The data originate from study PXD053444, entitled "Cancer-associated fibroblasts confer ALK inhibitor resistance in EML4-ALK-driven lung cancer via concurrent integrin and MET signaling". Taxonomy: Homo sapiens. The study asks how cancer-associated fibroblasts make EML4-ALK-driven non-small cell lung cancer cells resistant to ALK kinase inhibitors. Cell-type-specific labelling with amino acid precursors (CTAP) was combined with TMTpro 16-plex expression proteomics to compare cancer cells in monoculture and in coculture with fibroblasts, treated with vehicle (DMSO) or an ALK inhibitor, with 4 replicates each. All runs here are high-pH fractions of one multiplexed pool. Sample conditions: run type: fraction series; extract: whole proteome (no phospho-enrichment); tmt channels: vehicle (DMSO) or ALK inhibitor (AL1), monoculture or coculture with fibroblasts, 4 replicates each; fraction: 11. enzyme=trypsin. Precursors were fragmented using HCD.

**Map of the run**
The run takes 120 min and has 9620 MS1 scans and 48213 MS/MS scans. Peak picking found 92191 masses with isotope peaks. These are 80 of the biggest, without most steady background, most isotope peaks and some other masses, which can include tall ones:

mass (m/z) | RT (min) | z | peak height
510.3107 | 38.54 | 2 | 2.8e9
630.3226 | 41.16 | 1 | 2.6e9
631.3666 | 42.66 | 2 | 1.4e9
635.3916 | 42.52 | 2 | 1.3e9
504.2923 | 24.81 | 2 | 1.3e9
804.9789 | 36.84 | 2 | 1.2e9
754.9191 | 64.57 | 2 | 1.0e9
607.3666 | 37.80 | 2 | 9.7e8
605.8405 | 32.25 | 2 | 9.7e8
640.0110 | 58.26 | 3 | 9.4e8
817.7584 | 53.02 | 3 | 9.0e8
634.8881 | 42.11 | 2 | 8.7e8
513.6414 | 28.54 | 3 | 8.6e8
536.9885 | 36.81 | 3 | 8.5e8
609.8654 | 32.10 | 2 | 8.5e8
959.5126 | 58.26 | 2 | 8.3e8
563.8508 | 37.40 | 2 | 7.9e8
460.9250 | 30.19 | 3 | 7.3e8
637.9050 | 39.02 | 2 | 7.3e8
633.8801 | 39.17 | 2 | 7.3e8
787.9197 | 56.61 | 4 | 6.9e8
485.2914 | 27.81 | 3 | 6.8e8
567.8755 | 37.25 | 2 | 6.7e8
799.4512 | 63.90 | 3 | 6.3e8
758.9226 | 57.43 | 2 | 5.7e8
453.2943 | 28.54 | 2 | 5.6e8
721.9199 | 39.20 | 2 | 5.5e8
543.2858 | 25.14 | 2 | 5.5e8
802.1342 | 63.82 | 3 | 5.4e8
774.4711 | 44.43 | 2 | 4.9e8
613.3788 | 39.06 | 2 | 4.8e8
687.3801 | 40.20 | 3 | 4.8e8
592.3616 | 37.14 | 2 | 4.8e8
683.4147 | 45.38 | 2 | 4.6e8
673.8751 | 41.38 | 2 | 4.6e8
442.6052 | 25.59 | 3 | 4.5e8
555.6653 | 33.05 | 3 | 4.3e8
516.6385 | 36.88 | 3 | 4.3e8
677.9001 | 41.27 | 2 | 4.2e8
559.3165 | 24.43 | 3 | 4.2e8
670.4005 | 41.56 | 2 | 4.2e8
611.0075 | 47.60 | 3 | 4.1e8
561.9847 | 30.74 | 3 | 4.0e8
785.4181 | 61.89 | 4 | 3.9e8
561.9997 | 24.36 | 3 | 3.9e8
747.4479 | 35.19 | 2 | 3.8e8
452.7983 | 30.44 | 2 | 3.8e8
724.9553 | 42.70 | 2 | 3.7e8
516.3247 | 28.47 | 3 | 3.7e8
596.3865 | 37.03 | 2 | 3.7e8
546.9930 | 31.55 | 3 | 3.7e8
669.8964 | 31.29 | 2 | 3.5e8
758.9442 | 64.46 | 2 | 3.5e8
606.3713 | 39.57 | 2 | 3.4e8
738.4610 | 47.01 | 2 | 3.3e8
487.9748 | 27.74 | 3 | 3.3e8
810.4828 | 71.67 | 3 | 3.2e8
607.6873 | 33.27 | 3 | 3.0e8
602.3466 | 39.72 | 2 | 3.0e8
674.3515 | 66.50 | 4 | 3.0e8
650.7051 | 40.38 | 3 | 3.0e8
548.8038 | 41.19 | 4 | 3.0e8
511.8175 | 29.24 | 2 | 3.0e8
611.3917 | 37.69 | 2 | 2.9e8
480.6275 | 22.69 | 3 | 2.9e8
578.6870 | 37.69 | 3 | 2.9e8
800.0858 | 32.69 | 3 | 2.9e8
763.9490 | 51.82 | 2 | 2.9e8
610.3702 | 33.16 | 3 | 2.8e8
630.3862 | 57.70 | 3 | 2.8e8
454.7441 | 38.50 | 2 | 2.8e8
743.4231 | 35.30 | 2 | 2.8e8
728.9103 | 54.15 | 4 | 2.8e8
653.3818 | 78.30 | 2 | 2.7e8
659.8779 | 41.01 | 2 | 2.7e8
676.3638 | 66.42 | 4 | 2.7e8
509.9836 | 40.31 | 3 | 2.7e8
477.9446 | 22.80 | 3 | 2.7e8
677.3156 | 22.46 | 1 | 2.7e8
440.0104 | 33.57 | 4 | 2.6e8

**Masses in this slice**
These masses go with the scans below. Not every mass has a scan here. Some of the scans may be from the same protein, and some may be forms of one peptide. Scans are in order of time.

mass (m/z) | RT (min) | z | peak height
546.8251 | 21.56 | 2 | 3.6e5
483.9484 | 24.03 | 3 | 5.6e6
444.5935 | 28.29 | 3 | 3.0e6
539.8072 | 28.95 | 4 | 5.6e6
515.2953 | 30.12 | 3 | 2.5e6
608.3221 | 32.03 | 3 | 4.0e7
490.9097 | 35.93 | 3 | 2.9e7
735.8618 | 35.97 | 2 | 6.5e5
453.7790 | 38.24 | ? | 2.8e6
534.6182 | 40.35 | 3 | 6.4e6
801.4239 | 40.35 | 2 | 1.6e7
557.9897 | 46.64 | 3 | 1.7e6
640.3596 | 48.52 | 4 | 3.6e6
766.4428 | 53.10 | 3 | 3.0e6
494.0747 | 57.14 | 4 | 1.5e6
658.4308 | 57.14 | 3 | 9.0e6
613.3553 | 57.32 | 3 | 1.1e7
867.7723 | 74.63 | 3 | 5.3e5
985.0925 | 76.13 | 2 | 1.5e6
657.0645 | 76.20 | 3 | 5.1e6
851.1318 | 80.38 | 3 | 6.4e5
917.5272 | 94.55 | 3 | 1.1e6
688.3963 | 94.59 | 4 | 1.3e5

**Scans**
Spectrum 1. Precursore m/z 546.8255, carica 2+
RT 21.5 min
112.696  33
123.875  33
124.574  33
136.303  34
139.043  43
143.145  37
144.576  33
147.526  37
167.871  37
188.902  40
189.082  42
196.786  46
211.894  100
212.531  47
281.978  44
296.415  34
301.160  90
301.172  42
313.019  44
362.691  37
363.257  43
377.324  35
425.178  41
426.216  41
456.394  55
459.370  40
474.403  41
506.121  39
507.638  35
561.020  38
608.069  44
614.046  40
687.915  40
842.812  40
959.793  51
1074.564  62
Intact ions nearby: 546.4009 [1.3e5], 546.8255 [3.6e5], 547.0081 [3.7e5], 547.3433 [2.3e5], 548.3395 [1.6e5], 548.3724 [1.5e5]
Candidate sequences: unknown

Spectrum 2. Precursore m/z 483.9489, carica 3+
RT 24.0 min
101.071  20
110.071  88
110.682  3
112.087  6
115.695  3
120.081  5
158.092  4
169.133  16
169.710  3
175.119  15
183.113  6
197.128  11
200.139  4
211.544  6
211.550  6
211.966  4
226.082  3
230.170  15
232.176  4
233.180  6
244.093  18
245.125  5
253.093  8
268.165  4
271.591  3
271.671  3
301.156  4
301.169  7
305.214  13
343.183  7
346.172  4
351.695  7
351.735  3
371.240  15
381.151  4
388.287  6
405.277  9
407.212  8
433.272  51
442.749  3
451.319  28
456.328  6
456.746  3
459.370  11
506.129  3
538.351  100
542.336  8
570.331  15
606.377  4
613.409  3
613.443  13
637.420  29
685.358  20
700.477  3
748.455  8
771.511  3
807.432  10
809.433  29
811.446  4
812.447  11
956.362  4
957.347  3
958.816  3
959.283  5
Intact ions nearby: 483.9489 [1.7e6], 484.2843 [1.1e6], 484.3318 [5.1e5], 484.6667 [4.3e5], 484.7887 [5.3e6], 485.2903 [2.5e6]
Candidate sequences: {"(tmtpro)-QHDQVSK(tmtpro)": "99%"}
Protein: Ankycorbin (RAI14, Q9P0K7)
Peak identities: 451.319 y(1) +K(tmtpro), 538.351 y(2) +S, 637.420 y(3) +V, 433.272 b(1) +(tmtpro)-Q, 570.331 b(2) +H, 685.358 b(3) +D, 343.183 b(3)++, 407.212 b(4)++ +Q, 456.746 b(5)++ +V, 748.455 y(4)-NH3, 405.277 a(1), 542.336 a(2), 244.093 int. DQ, 253.093 int. HD, 381.151 int. HDQ, 101.071 Imm-Q, 110.071 Imm-H, 305.214 whole tag

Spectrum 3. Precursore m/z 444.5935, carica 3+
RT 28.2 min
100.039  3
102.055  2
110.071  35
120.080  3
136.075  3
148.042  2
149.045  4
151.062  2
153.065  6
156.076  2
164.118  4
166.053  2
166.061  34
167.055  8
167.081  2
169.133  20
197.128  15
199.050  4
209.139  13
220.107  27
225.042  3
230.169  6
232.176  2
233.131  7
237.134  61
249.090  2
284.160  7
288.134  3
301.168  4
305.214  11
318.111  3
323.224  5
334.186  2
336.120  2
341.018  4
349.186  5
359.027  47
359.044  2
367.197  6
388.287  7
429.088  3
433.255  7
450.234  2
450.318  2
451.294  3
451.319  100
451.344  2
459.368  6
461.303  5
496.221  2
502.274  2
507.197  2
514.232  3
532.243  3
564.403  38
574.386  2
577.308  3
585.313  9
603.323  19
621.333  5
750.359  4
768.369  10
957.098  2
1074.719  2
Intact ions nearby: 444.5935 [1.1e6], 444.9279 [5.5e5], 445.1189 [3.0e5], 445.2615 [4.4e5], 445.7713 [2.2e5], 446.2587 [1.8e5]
Candidate sequences: {"VHPVSTM(ox)IK(tmtpro)": "99%"}
Protein: L-lactate dehydrogenase A chain (LDHA, P00338)
Peak identities: 451.319 y(1) +K(tmtpro), 564.403 y(2) +I, 237.134 b(2) +VH, 334.186 b(3) +P, 433.255 b(4) +V, 621.333 b(6) +ST, 768.369 b(7) +M(ox), 502.274 b(5)-H2O, 603.323 b(6)-H2O, 750.359 b(7)-H2O, 209.139 a(2), 169.133 int. PV-CO, 197.128 int. PV, 249.090 int. TM(ox), 284.160 int. PVS, 318.111 int. STM(ox)-H2O, 336.120 int. STM(ox), 532.243 int. PVSTM(ox), 110.071 Imm-H, 305.214 whole tag

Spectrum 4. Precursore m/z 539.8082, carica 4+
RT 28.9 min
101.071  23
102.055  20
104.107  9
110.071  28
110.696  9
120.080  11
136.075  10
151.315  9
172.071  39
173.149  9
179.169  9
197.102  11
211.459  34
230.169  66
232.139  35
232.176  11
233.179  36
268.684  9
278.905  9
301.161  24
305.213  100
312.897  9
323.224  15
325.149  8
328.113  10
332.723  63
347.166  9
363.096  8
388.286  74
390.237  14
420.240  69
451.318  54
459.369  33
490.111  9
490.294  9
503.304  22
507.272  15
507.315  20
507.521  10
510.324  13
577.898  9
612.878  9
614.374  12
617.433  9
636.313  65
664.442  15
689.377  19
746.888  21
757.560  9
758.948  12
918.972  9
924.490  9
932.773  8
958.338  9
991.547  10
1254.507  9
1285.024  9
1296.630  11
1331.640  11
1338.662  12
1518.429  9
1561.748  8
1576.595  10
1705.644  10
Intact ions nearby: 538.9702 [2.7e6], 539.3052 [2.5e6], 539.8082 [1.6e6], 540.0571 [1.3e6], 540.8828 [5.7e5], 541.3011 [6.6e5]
Candidate sequences: {"(tmtpro)-DSEPK(tmtpro)PDDGRK(tmtpro)": "99%"}
Protein: Kinase D-interacting substrate of 220 kDa (KIDINS220, Q9ULH0)
Peak identities: 451.318 y(1) +K(tmtpro), 664.442 y(3) +GR, 332.723 y(3)++, 390.237 y(4)++ +D, 991.547 y(6) +PD, 420.240 b(1) +(tmtpro)-D, 507.272 b(2) +S, 636.313 b(3) +E, 689.377 b(7)++, 746.888 b(8)++ +D, 328.113 int. PDD, 102.055 Imm-E, 305.213 whole tag

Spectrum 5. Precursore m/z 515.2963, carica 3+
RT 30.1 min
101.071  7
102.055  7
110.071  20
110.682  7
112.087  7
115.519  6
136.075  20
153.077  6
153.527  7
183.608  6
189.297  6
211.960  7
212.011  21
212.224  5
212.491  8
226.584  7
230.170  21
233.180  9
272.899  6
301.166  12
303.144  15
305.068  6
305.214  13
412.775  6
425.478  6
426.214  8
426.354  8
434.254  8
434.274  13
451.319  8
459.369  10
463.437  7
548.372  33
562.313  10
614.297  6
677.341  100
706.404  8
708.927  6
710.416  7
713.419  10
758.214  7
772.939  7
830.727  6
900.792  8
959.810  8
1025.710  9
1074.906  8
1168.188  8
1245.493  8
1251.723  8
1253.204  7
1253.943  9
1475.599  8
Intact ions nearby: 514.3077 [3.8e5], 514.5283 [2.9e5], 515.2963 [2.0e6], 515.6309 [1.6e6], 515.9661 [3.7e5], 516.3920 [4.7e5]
Candidate sequences: {"(tmtpro)-EQDYRPK(tmtpro)": "95%"}
Protein: Eukaryotic translation initiation factor 4E transporter (EIF4ENIF1, Q9NRA8)
Peak identities: 451.319 y(1) +K(tmtpro), 548.372 y(2) +P, 434.274 y(4)++ +YR, 434.254 b(1) +(tmtpro)-E, 562.313 b(2) +Q, 677.341 b(3) +D, 101.071 Imm-Q, 102.055 Imm-E, 112.087 Imm-R-NH3, 136.075 Imm-Y, 305.214 whole tag

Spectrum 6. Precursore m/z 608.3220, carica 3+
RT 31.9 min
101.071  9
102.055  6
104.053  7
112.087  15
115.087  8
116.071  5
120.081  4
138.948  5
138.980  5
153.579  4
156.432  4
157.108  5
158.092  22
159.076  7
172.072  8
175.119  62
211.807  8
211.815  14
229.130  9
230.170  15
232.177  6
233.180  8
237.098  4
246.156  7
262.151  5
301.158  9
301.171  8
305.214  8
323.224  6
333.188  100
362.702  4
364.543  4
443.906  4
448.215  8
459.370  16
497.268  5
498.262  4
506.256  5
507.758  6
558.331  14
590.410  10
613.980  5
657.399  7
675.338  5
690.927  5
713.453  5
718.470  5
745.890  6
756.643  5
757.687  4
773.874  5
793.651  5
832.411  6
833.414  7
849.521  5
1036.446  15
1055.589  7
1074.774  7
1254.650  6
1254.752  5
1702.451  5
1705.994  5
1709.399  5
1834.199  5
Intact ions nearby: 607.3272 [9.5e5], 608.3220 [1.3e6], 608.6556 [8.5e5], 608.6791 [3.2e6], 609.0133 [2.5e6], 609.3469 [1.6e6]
Candidate sequences: {"(tmtpro)-NRVIGSGC(cam)NLDSAR": "90%"}
Protein: L-lactate dehydrogenase A chain (LDHA, P00338) (or a close relative)
Peak identities: 175.119 y(1) +R, 246.156 y(2) +A, 333.188 y(3) +S, 448.215 y(4) +D, 675.338 y(6) +NL, 1036.446 y(10), 745.890 b(11)++, 157.108 y(1)-H2O, 158.092 y(1)-NH3, 229.130 y(2)-NH3, 558.331 b(2)-NH3, 657.399 b(3)-NH3, 159.076 int. SA, 112.087 Imm-R-NH3, 305.214 whole tag

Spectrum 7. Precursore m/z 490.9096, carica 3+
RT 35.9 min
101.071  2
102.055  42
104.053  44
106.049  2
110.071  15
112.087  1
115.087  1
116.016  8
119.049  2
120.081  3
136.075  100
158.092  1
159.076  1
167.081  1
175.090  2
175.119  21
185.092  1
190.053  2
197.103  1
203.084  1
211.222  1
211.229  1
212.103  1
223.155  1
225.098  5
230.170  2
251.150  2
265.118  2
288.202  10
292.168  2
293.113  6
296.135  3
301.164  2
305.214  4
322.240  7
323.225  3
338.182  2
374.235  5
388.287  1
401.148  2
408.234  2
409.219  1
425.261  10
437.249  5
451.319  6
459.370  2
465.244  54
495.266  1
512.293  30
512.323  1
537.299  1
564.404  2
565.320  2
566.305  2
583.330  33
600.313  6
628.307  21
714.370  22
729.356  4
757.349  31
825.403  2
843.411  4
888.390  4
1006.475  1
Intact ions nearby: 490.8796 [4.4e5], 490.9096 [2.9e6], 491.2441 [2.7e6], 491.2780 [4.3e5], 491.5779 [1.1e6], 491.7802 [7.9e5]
Candidate sequences: {"(tmtpro)-C(cam)YEMASHLR": "99%"}
Protein: Profilin-1 (PFN1, P07737)
Peak identities: 175.119 y(1) +R, 288.202 y(2) +L, 425.261 y(3) +H, 512.293 y(4) +S, 583.330 y(5) +A, 292.168 y(5)++, 714.370 y(6) +M, 843.411 y(7) +E, 1006.475 y(8) +Y, 465.244 b(1) +(tmtpro)-C(cam), 628.307 b(2) +Y, 757.349 b(3) +E, 888.390 b(4) +M, 158.092 y(1)-NH3, 408.234 y(3)-NH3, 495.266 y(4)-NH3, 565.320 y(5)-H2O, 566.305 y(5)-NH3, 825.403 y(7)-H2O, 437.249 a(1), 600.313 a(2), 729.356 a(3), 159.076 int. AS, 175.090 int. MA-CO, 197.103 int. SH-CO, 203.084 int. MA, 223.155 int. HL-CO, 225.098 int. SH, 251.150 int. HL, 265.118 int. YE-CO, 293.113 int. YE, 296.135 int. ASH, 338.182 int. SHL, 409.219 int. ASHL, 102.055 Imm-E, 104.053 Imm-M, 110.071 Imm-H, 112.087 Imm-R-NH3, 136.075 Imm-Y, 305.214 whole tag

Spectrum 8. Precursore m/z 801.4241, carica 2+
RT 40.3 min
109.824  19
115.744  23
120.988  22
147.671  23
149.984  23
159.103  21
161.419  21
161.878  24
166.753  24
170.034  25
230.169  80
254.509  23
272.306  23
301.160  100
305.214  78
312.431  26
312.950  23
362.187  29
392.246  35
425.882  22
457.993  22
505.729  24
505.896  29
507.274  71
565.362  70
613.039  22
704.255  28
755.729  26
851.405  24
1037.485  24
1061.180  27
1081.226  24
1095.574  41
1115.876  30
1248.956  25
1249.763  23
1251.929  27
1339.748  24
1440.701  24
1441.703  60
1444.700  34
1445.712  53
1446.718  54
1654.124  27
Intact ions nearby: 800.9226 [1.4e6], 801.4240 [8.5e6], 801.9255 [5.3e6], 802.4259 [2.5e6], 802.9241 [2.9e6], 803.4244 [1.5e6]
Candidate sequences: {"(tmtpro)-SDTNEWNK(tmtpro)": "95%"}
Protein: Ankycorbin (RAI14, Q9P0K7)
Peak identities: 565.362 y(2) +NK(tmtpro), 1095.574 y(6), 392.246 b(1) +(tmtpro)-S, 507.274 b(2) +D, 851.405 b(5) +TNE, 1037.485 b(6) +W, 305.214 whole tag

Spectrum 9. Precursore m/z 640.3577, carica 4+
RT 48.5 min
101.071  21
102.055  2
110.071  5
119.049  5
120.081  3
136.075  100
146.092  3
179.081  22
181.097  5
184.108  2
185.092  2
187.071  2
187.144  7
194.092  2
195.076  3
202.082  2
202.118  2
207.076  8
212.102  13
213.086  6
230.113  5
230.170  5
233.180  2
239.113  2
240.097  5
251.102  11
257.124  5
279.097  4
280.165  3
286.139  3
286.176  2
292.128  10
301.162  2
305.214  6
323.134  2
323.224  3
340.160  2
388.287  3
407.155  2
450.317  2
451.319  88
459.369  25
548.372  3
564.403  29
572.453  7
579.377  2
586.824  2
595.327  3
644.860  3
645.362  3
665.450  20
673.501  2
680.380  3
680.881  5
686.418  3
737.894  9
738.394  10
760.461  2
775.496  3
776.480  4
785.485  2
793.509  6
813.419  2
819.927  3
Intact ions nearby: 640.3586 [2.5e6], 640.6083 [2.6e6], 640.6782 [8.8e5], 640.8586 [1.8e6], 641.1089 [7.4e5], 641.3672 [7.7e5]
Candidate sequences: {"(tmtpro)-RVEAAQETVADYQQTIK(tmtpro)": "99%"}
Protein: Dynactin subunit 1 (DCTN1, Q14203)
Peak identities: 451.319 y(1) +K(tmtpro), 564.403 y(2) +I, 665.450 y(3) +T, 793.509 y(4) +Q, 760.461 b(4), 595.327 b(8)++, 644.860 b(9)++ +V, 680.380 b(10)++ +A, 737.894 b(11)++ +D, 775.496 y(4)-H2O, 776.480 y(4)-NH3, 187.071 int. AD, 202.118 int. QT-CO, 212.102 int. QT-H2O, 230.113 int. QT, 251.102 int. DY-CO, 257.124 int. QQ, 279.097 int. DY, 286.139 int. VAD, 292.128 int. YQ, 407.155 int. DYQ, 101.071 Imm-Q, 102.055 Imm-E, 136.075 Imm-Y, 305.214 whole tag, 645.362 b(9)++ iso1, 680.881 b(10)++ iso1, 738.394 b(11)++ iso1

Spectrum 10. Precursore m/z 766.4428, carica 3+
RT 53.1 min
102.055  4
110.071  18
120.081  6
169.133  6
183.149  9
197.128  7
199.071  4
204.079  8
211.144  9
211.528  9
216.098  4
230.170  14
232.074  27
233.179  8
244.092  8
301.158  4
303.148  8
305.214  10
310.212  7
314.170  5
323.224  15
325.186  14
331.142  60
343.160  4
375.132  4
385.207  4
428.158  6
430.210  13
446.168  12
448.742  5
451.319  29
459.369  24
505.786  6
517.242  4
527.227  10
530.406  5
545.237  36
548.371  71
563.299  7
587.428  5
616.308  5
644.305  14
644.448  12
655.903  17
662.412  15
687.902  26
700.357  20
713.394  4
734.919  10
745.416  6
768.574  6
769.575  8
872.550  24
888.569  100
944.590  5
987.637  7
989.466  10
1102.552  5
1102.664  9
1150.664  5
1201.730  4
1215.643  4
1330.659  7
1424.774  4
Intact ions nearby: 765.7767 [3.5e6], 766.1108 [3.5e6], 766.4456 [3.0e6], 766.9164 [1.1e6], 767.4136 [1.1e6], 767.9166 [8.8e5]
Candidate sequences: {"(tmtpro)-EEHPTLLTEAPLNPK(tmtpro)": "60%", "something else": "40%"}
Protein: Actin, aortic smooth muscle (ACTA2, P62736) (or a close relative), if the peptide is right
Peak identities: 451.319 y(1) +K(tmtpro), 548.371 y(2) +P, 662.412 y(3) +N, 872.550 y(5) +PL, 563.299 b(2) +(tmtpro)-EE, 700.357 b(3) +H, 325.186 int. PLN, 102.055 Imm-E, 110.071 Imm-H, 305.214 whole tag

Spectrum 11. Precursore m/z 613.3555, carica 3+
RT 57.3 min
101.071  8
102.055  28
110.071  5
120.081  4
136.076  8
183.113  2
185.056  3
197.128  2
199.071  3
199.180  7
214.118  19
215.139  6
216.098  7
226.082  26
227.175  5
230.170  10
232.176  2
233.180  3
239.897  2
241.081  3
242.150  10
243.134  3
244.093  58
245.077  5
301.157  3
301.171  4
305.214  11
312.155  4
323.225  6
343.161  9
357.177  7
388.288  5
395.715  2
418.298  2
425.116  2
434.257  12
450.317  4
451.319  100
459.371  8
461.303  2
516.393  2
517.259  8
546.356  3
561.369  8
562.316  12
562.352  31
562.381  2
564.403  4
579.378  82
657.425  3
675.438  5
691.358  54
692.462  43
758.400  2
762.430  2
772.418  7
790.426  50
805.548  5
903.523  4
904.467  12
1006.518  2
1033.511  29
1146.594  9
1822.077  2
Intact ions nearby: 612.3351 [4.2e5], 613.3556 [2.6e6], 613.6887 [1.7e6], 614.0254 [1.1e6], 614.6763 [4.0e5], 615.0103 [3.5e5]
Candidate sequences: {"(tmtpro)-EQEVNELLQK(tmtpro)": "99%"}
Protein: Ankycorbin (RAI14, Q9P0K7)
Peak identities: 451.319 y(1) +K(tmtpro), 579.378 y(2) +Q, 692.462 y(3) +L, 805.548 y(4) +L, 434.257 b(1) +(tmtpro)-E, 562.316 b(2) +Q, 691.358 b(3) +E, 790.426 b(4) +V, 904.467 b(5) +N, 1033.511 b(6) +E, 1146.594 b(7) +L, 561.369 y(2)-H2O, 562.352 y(2)-NH3, 675.438 y(3)-NH3, 772.418 b(4)-H2O, 762.430 a(4), 199.180 int. LL-CO, 214.118 int. VN, 215.139 int. EL-CO, 216.098 int. NE-CO, 226.082 int. NE-H2O, 227.175 int. LL, 242.150 int. LQ, 243.134 int. EL, 244.093 int. NE, 343.161 int. EVN, 357.177 int. QEV, 101.071 Imm-Q, 102.055 Imm-E, 305.214 whole tag

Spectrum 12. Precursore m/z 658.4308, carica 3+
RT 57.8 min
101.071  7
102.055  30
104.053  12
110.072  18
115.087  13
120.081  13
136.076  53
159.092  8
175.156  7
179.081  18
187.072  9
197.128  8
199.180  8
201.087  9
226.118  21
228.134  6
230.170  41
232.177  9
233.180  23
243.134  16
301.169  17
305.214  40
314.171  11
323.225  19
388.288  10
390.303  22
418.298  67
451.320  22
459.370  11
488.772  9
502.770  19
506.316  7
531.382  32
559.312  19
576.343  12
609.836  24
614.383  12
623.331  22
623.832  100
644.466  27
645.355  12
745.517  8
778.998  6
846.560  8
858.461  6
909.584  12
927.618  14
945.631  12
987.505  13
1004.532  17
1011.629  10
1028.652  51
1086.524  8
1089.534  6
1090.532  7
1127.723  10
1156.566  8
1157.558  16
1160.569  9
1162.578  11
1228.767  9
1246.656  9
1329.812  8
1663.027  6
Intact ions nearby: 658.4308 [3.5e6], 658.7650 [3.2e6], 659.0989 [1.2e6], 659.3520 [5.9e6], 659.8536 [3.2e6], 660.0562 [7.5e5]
Candidate sequences: {"(tmtpro)-ILITTVPPNLRK(tmtpro)": "99%"}
Protein: Interleukin enhancer-binding factor 2 (ILF2, Q12905)
Peak identities: 451.320 y(1) +K(tmtpro), 1028.652 y(6), 1127.723 y(7) +V, 1228.767 y(8) +T, 1329.812 y(9) +T, 418.298 b(1) +(tmtpro)-I, 531.382 b(2) +L, 644.466 b(3) +I, 745.517 b(4) +T, 846.560 b(5) +T, 945.631 b(6) +V, 1011.629 y(6)-NH3, 506.316 y(6)-NH3++, 927.618 b(6)-H2O, 390.303 a(1), 305.214 whole tag

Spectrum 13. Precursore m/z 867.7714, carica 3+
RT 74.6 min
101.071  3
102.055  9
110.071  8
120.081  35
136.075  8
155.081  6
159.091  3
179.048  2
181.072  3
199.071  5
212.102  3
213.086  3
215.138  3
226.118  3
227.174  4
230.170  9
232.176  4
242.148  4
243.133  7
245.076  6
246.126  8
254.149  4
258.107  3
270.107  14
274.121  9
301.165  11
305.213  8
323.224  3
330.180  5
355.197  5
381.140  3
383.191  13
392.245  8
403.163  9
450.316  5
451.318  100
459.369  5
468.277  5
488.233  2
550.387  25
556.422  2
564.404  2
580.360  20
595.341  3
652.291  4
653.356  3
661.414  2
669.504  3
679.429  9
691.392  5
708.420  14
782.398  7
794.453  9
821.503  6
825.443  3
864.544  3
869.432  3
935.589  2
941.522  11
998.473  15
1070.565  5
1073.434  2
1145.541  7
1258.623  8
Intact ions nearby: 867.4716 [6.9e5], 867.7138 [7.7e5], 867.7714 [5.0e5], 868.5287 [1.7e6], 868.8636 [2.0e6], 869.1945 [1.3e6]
Candidate sequences: {"(tmtpro)-YGQESEFLC(cam)LEFDEVK(tmtpro)": "99%"}
Protein: COMM domain-containing protein 1 (COMMD1, Q8N668)
Peak identities: 451.318 y(1) +K(tmtpro), 550.387 y(2) +V, 679.429 y(3) +E, 794.453 y(4) +D, 941.522 y(5) +F, 1070.565 y(6) +E, 468.277 b(1) +(tmtpro)-Y, 653.356 b(3) +GQ, 782.398 b(4) +E, 869.432 b(5) +S, 998.473 b(6) +E, 1145.541 b(7) +F, 1258.623 b(8) +L, 661.414 y(3)-H2O, 215.138 int. LE-CO, 243.133 int. LE, 245.076 int. DE, 246.126 int. LC(cam)-CO, 258.107 int. QE, 274.121 int. LC(cam), 403.163 int. C(cam)LE, 101.071 Imm-Q, 102.055 Imm-E, 120.081 Imm-F, 136.075 Imm-Y, 305.213 whole tag

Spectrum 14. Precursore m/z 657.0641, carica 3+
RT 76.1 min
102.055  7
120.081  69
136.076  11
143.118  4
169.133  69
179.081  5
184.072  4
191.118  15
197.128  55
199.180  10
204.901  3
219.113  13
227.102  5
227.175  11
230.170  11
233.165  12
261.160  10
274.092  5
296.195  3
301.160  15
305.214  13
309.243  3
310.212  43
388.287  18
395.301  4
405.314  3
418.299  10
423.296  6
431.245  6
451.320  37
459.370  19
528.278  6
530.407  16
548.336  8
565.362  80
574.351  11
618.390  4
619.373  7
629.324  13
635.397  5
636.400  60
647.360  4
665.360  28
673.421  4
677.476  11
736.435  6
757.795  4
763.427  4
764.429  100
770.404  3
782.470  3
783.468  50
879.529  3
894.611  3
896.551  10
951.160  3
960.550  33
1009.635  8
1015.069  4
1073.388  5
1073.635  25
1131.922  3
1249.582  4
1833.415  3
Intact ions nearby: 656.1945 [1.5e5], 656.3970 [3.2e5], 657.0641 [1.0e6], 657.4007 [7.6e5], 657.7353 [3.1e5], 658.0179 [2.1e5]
Candidate sequences: {"(tmtpro)-LSC(cam)VPVLIFANK(tmtpro)": "99%"}
Protein: ADP-ribosylation factor-like protein 3 (ARL3, P36405)
Peak identities: 451.320 y(1) +K(tmtpro), 565.362 y(2) +N, 636.400 y(3) +A, 783.468 y(4) +F, 896.551 y(5) +I, 1009.635 y(6) +L, 418.299 b(1) +(tmtpro)-L, 665.360 b(3) +SC(cam), 764.429 b(4) +V, 960.550 b(6) +PV, 1073.635 b(7) +L, 548.336 y(2)-NH3, 618.390 y(3)-H2O, 619.373 y(3)-NH3, 879.529 y(5)-NH3, 736.435 a(4), 169.133 int. VP-CO, 191.118 int. FA-CO, 197.128 int. VP, 199.180 int. LI-CO, 219.113 int. FA, 227.175 int. LI, 233.165 int. IF-CO, 261.160 int. IF, 296.195 int. VPV, 310.212 int. PVL, 423.296 int. PVLI, 120.081 Imm-F, 305.214 whole tag

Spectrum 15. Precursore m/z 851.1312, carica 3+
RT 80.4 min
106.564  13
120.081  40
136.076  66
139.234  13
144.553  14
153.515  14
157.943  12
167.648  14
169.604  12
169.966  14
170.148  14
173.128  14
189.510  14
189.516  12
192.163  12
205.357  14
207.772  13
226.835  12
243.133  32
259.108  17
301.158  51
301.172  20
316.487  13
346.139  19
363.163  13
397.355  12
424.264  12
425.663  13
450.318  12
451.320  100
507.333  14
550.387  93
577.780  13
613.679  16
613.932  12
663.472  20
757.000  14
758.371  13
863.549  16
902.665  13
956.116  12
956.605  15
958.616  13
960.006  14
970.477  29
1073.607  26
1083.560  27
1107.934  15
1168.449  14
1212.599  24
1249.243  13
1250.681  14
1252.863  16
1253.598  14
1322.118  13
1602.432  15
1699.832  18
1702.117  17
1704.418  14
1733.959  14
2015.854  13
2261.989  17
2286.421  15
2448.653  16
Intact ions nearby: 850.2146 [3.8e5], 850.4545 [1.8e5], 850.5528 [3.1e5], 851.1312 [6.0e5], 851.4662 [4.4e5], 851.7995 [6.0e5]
Candidate sequences: {"(tmtpro)-TSDQAYIEFESIEAIVK(tmtpro)": "90%"}
Protein: Phosphatidylinositol 3,4,5-trisphosphate 5-phosphatase 2 (INPPL1, O15357)
Peak identities: 451.320 y(1) +K(tmtpro), 550.387 y(2) +V, 663.472 y(3) +I, 863.549 y(5) +EA, 970.477 b(6), 1083.560 b(7) +I, 1212.599 b(8) +E, 958.616 y(6)-H2O, 363.163 int. QAY, 120.081 Imm-F, 136.076 Imm-Y

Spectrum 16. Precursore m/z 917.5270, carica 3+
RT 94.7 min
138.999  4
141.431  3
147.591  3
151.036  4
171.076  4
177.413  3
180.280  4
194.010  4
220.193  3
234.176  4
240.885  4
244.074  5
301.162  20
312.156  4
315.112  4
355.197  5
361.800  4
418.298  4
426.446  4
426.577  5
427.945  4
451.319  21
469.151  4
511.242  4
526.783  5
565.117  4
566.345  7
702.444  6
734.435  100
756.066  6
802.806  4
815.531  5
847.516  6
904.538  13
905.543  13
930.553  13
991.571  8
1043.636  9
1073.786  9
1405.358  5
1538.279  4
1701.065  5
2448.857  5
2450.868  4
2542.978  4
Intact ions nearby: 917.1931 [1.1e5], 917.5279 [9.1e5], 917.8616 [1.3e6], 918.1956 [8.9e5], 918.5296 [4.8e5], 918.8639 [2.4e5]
Candidate sequences: {"(tmtpro)-IGNILDLC(cam)TALSALSGIPADK(tmtpro)": "99%"}
Protein: Ubiquitin carboxyl-terminal hydrolase 15 (USP15, Q9Y4E8)
Peak identities: 451.319 y(1) +K(tmtpro), 566.345 y(2) +D, 734.435 y(4) +PA, 847.516 y(5) +I, 904.538 y(6) +G, 991.571 y(7) +S, 418.298 b(1) +(tmtpro)-I, 702.444 b(4) +GNI, 815.531 b(5) +L, 930.553 b(6) +D, 1043.636 b(7) +L, 355.197 int. SGIP, 905.543 y(6) iso1

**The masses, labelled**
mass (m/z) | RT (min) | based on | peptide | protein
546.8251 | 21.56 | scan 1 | no label | -
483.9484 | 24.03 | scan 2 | (tmtpro)-QHDQVSK(tmtpro) | RAI14
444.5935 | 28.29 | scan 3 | VHPVSTM(ox)IK(tmtpro) | LDHA
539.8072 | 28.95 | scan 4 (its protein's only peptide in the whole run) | (tmtpro)-DSEPK(tmtpro)PDDGRK(tmtpro) | KIDINS220 (rests on one peptide)
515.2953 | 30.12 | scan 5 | (tmtpro)-EQDYRPK(tmtpro) | EIF4ENIF1
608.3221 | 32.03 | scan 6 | (tmtpro)-NRVIGSGC(cam)NLDSAR | LDHA (or a close relative)
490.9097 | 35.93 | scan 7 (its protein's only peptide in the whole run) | (tmtpro)-C(cam)YEMASHLR | PFN1 (rests on one peptide)
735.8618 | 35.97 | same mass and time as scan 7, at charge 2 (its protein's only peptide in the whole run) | (tmtpro)-C(cam)YEMASHLR | PFN1 (rests on one peptide)
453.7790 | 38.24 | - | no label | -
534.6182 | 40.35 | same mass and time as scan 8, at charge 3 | (tmtpro)-SDTNEWNK(tmtpro) | RAI14
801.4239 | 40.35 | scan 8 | (tmtpro)-SDTNEWNK(tmtpro) | RAI14
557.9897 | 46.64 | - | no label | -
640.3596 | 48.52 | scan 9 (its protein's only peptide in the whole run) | (tmtpro)-RVEAAQETVADYQQTIK(tmtpro) | DCTN1 (rests on one peptide)
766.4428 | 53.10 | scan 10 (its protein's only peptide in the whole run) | (tmtpro)-EEHPTLLTEAPLNPK(tmtpro) (uncertain) | ACTA2 (or a close relative), if the peptide is right (rests on one peptide)
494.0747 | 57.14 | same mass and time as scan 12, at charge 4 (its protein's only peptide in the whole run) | (tmtpro)-ILITTVPPNLRK(tmtpro) | ILF2 (rests on one peptide)
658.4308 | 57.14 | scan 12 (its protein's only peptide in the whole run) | (tmtpro)-ILITTVPPNLRK(tmtpro) | ILF2 (rests on one peptide)
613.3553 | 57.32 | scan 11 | (tmtpro)-EQEVNELLQK(tmtpro) | RAI14
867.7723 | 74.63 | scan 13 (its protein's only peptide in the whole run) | (tmtpro)-YGQESEFLC(cam)LEFDEVK(tmtpro) | COMMD1 (rests on one peptide)
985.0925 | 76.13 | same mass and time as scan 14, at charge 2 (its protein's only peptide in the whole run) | (tmtpro)-LSC(cam)VPVLIFANK(tmtpro) | ARL3 (rests on one peptide)
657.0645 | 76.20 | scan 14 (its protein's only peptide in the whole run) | (tmtpro)-LSC(cam)VPVLIFANK(tmtpro) | ARL3 (rests on one peptide)
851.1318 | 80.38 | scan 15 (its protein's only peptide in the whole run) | (tmtpro)-TSDQAYIEFESIEAIVK(tmtpro) | INPPL1 (rests on one peptide)
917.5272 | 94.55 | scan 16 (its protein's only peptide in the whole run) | (tmtpro)-IGNILDLC(cam)TALSALSGIPADK(tmtpro) | USP15 (rests on one peptide)
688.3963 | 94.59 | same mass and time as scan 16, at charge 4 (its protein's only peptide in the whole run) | (tmtpro)-IGNILDLC(cam)TALSALSGIPADK(tmtpro) | USP15 (rests on one peptide)

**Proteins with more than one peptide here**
- Scans 2, 8 and 11: 3 peptides of Ankycorbin (RAI14, Q9P0K7). These scans cover residues 11-18, 255-261 and 846-855 of its 980 residues.
- Scans 3 and 6: 2 peptides of L-lactate dehydrogenase A chain (LDHA, P00338). These scans cover residues 156-169 and 270-278 of its 332 residues. 1 of the peptides could also come from a close relative.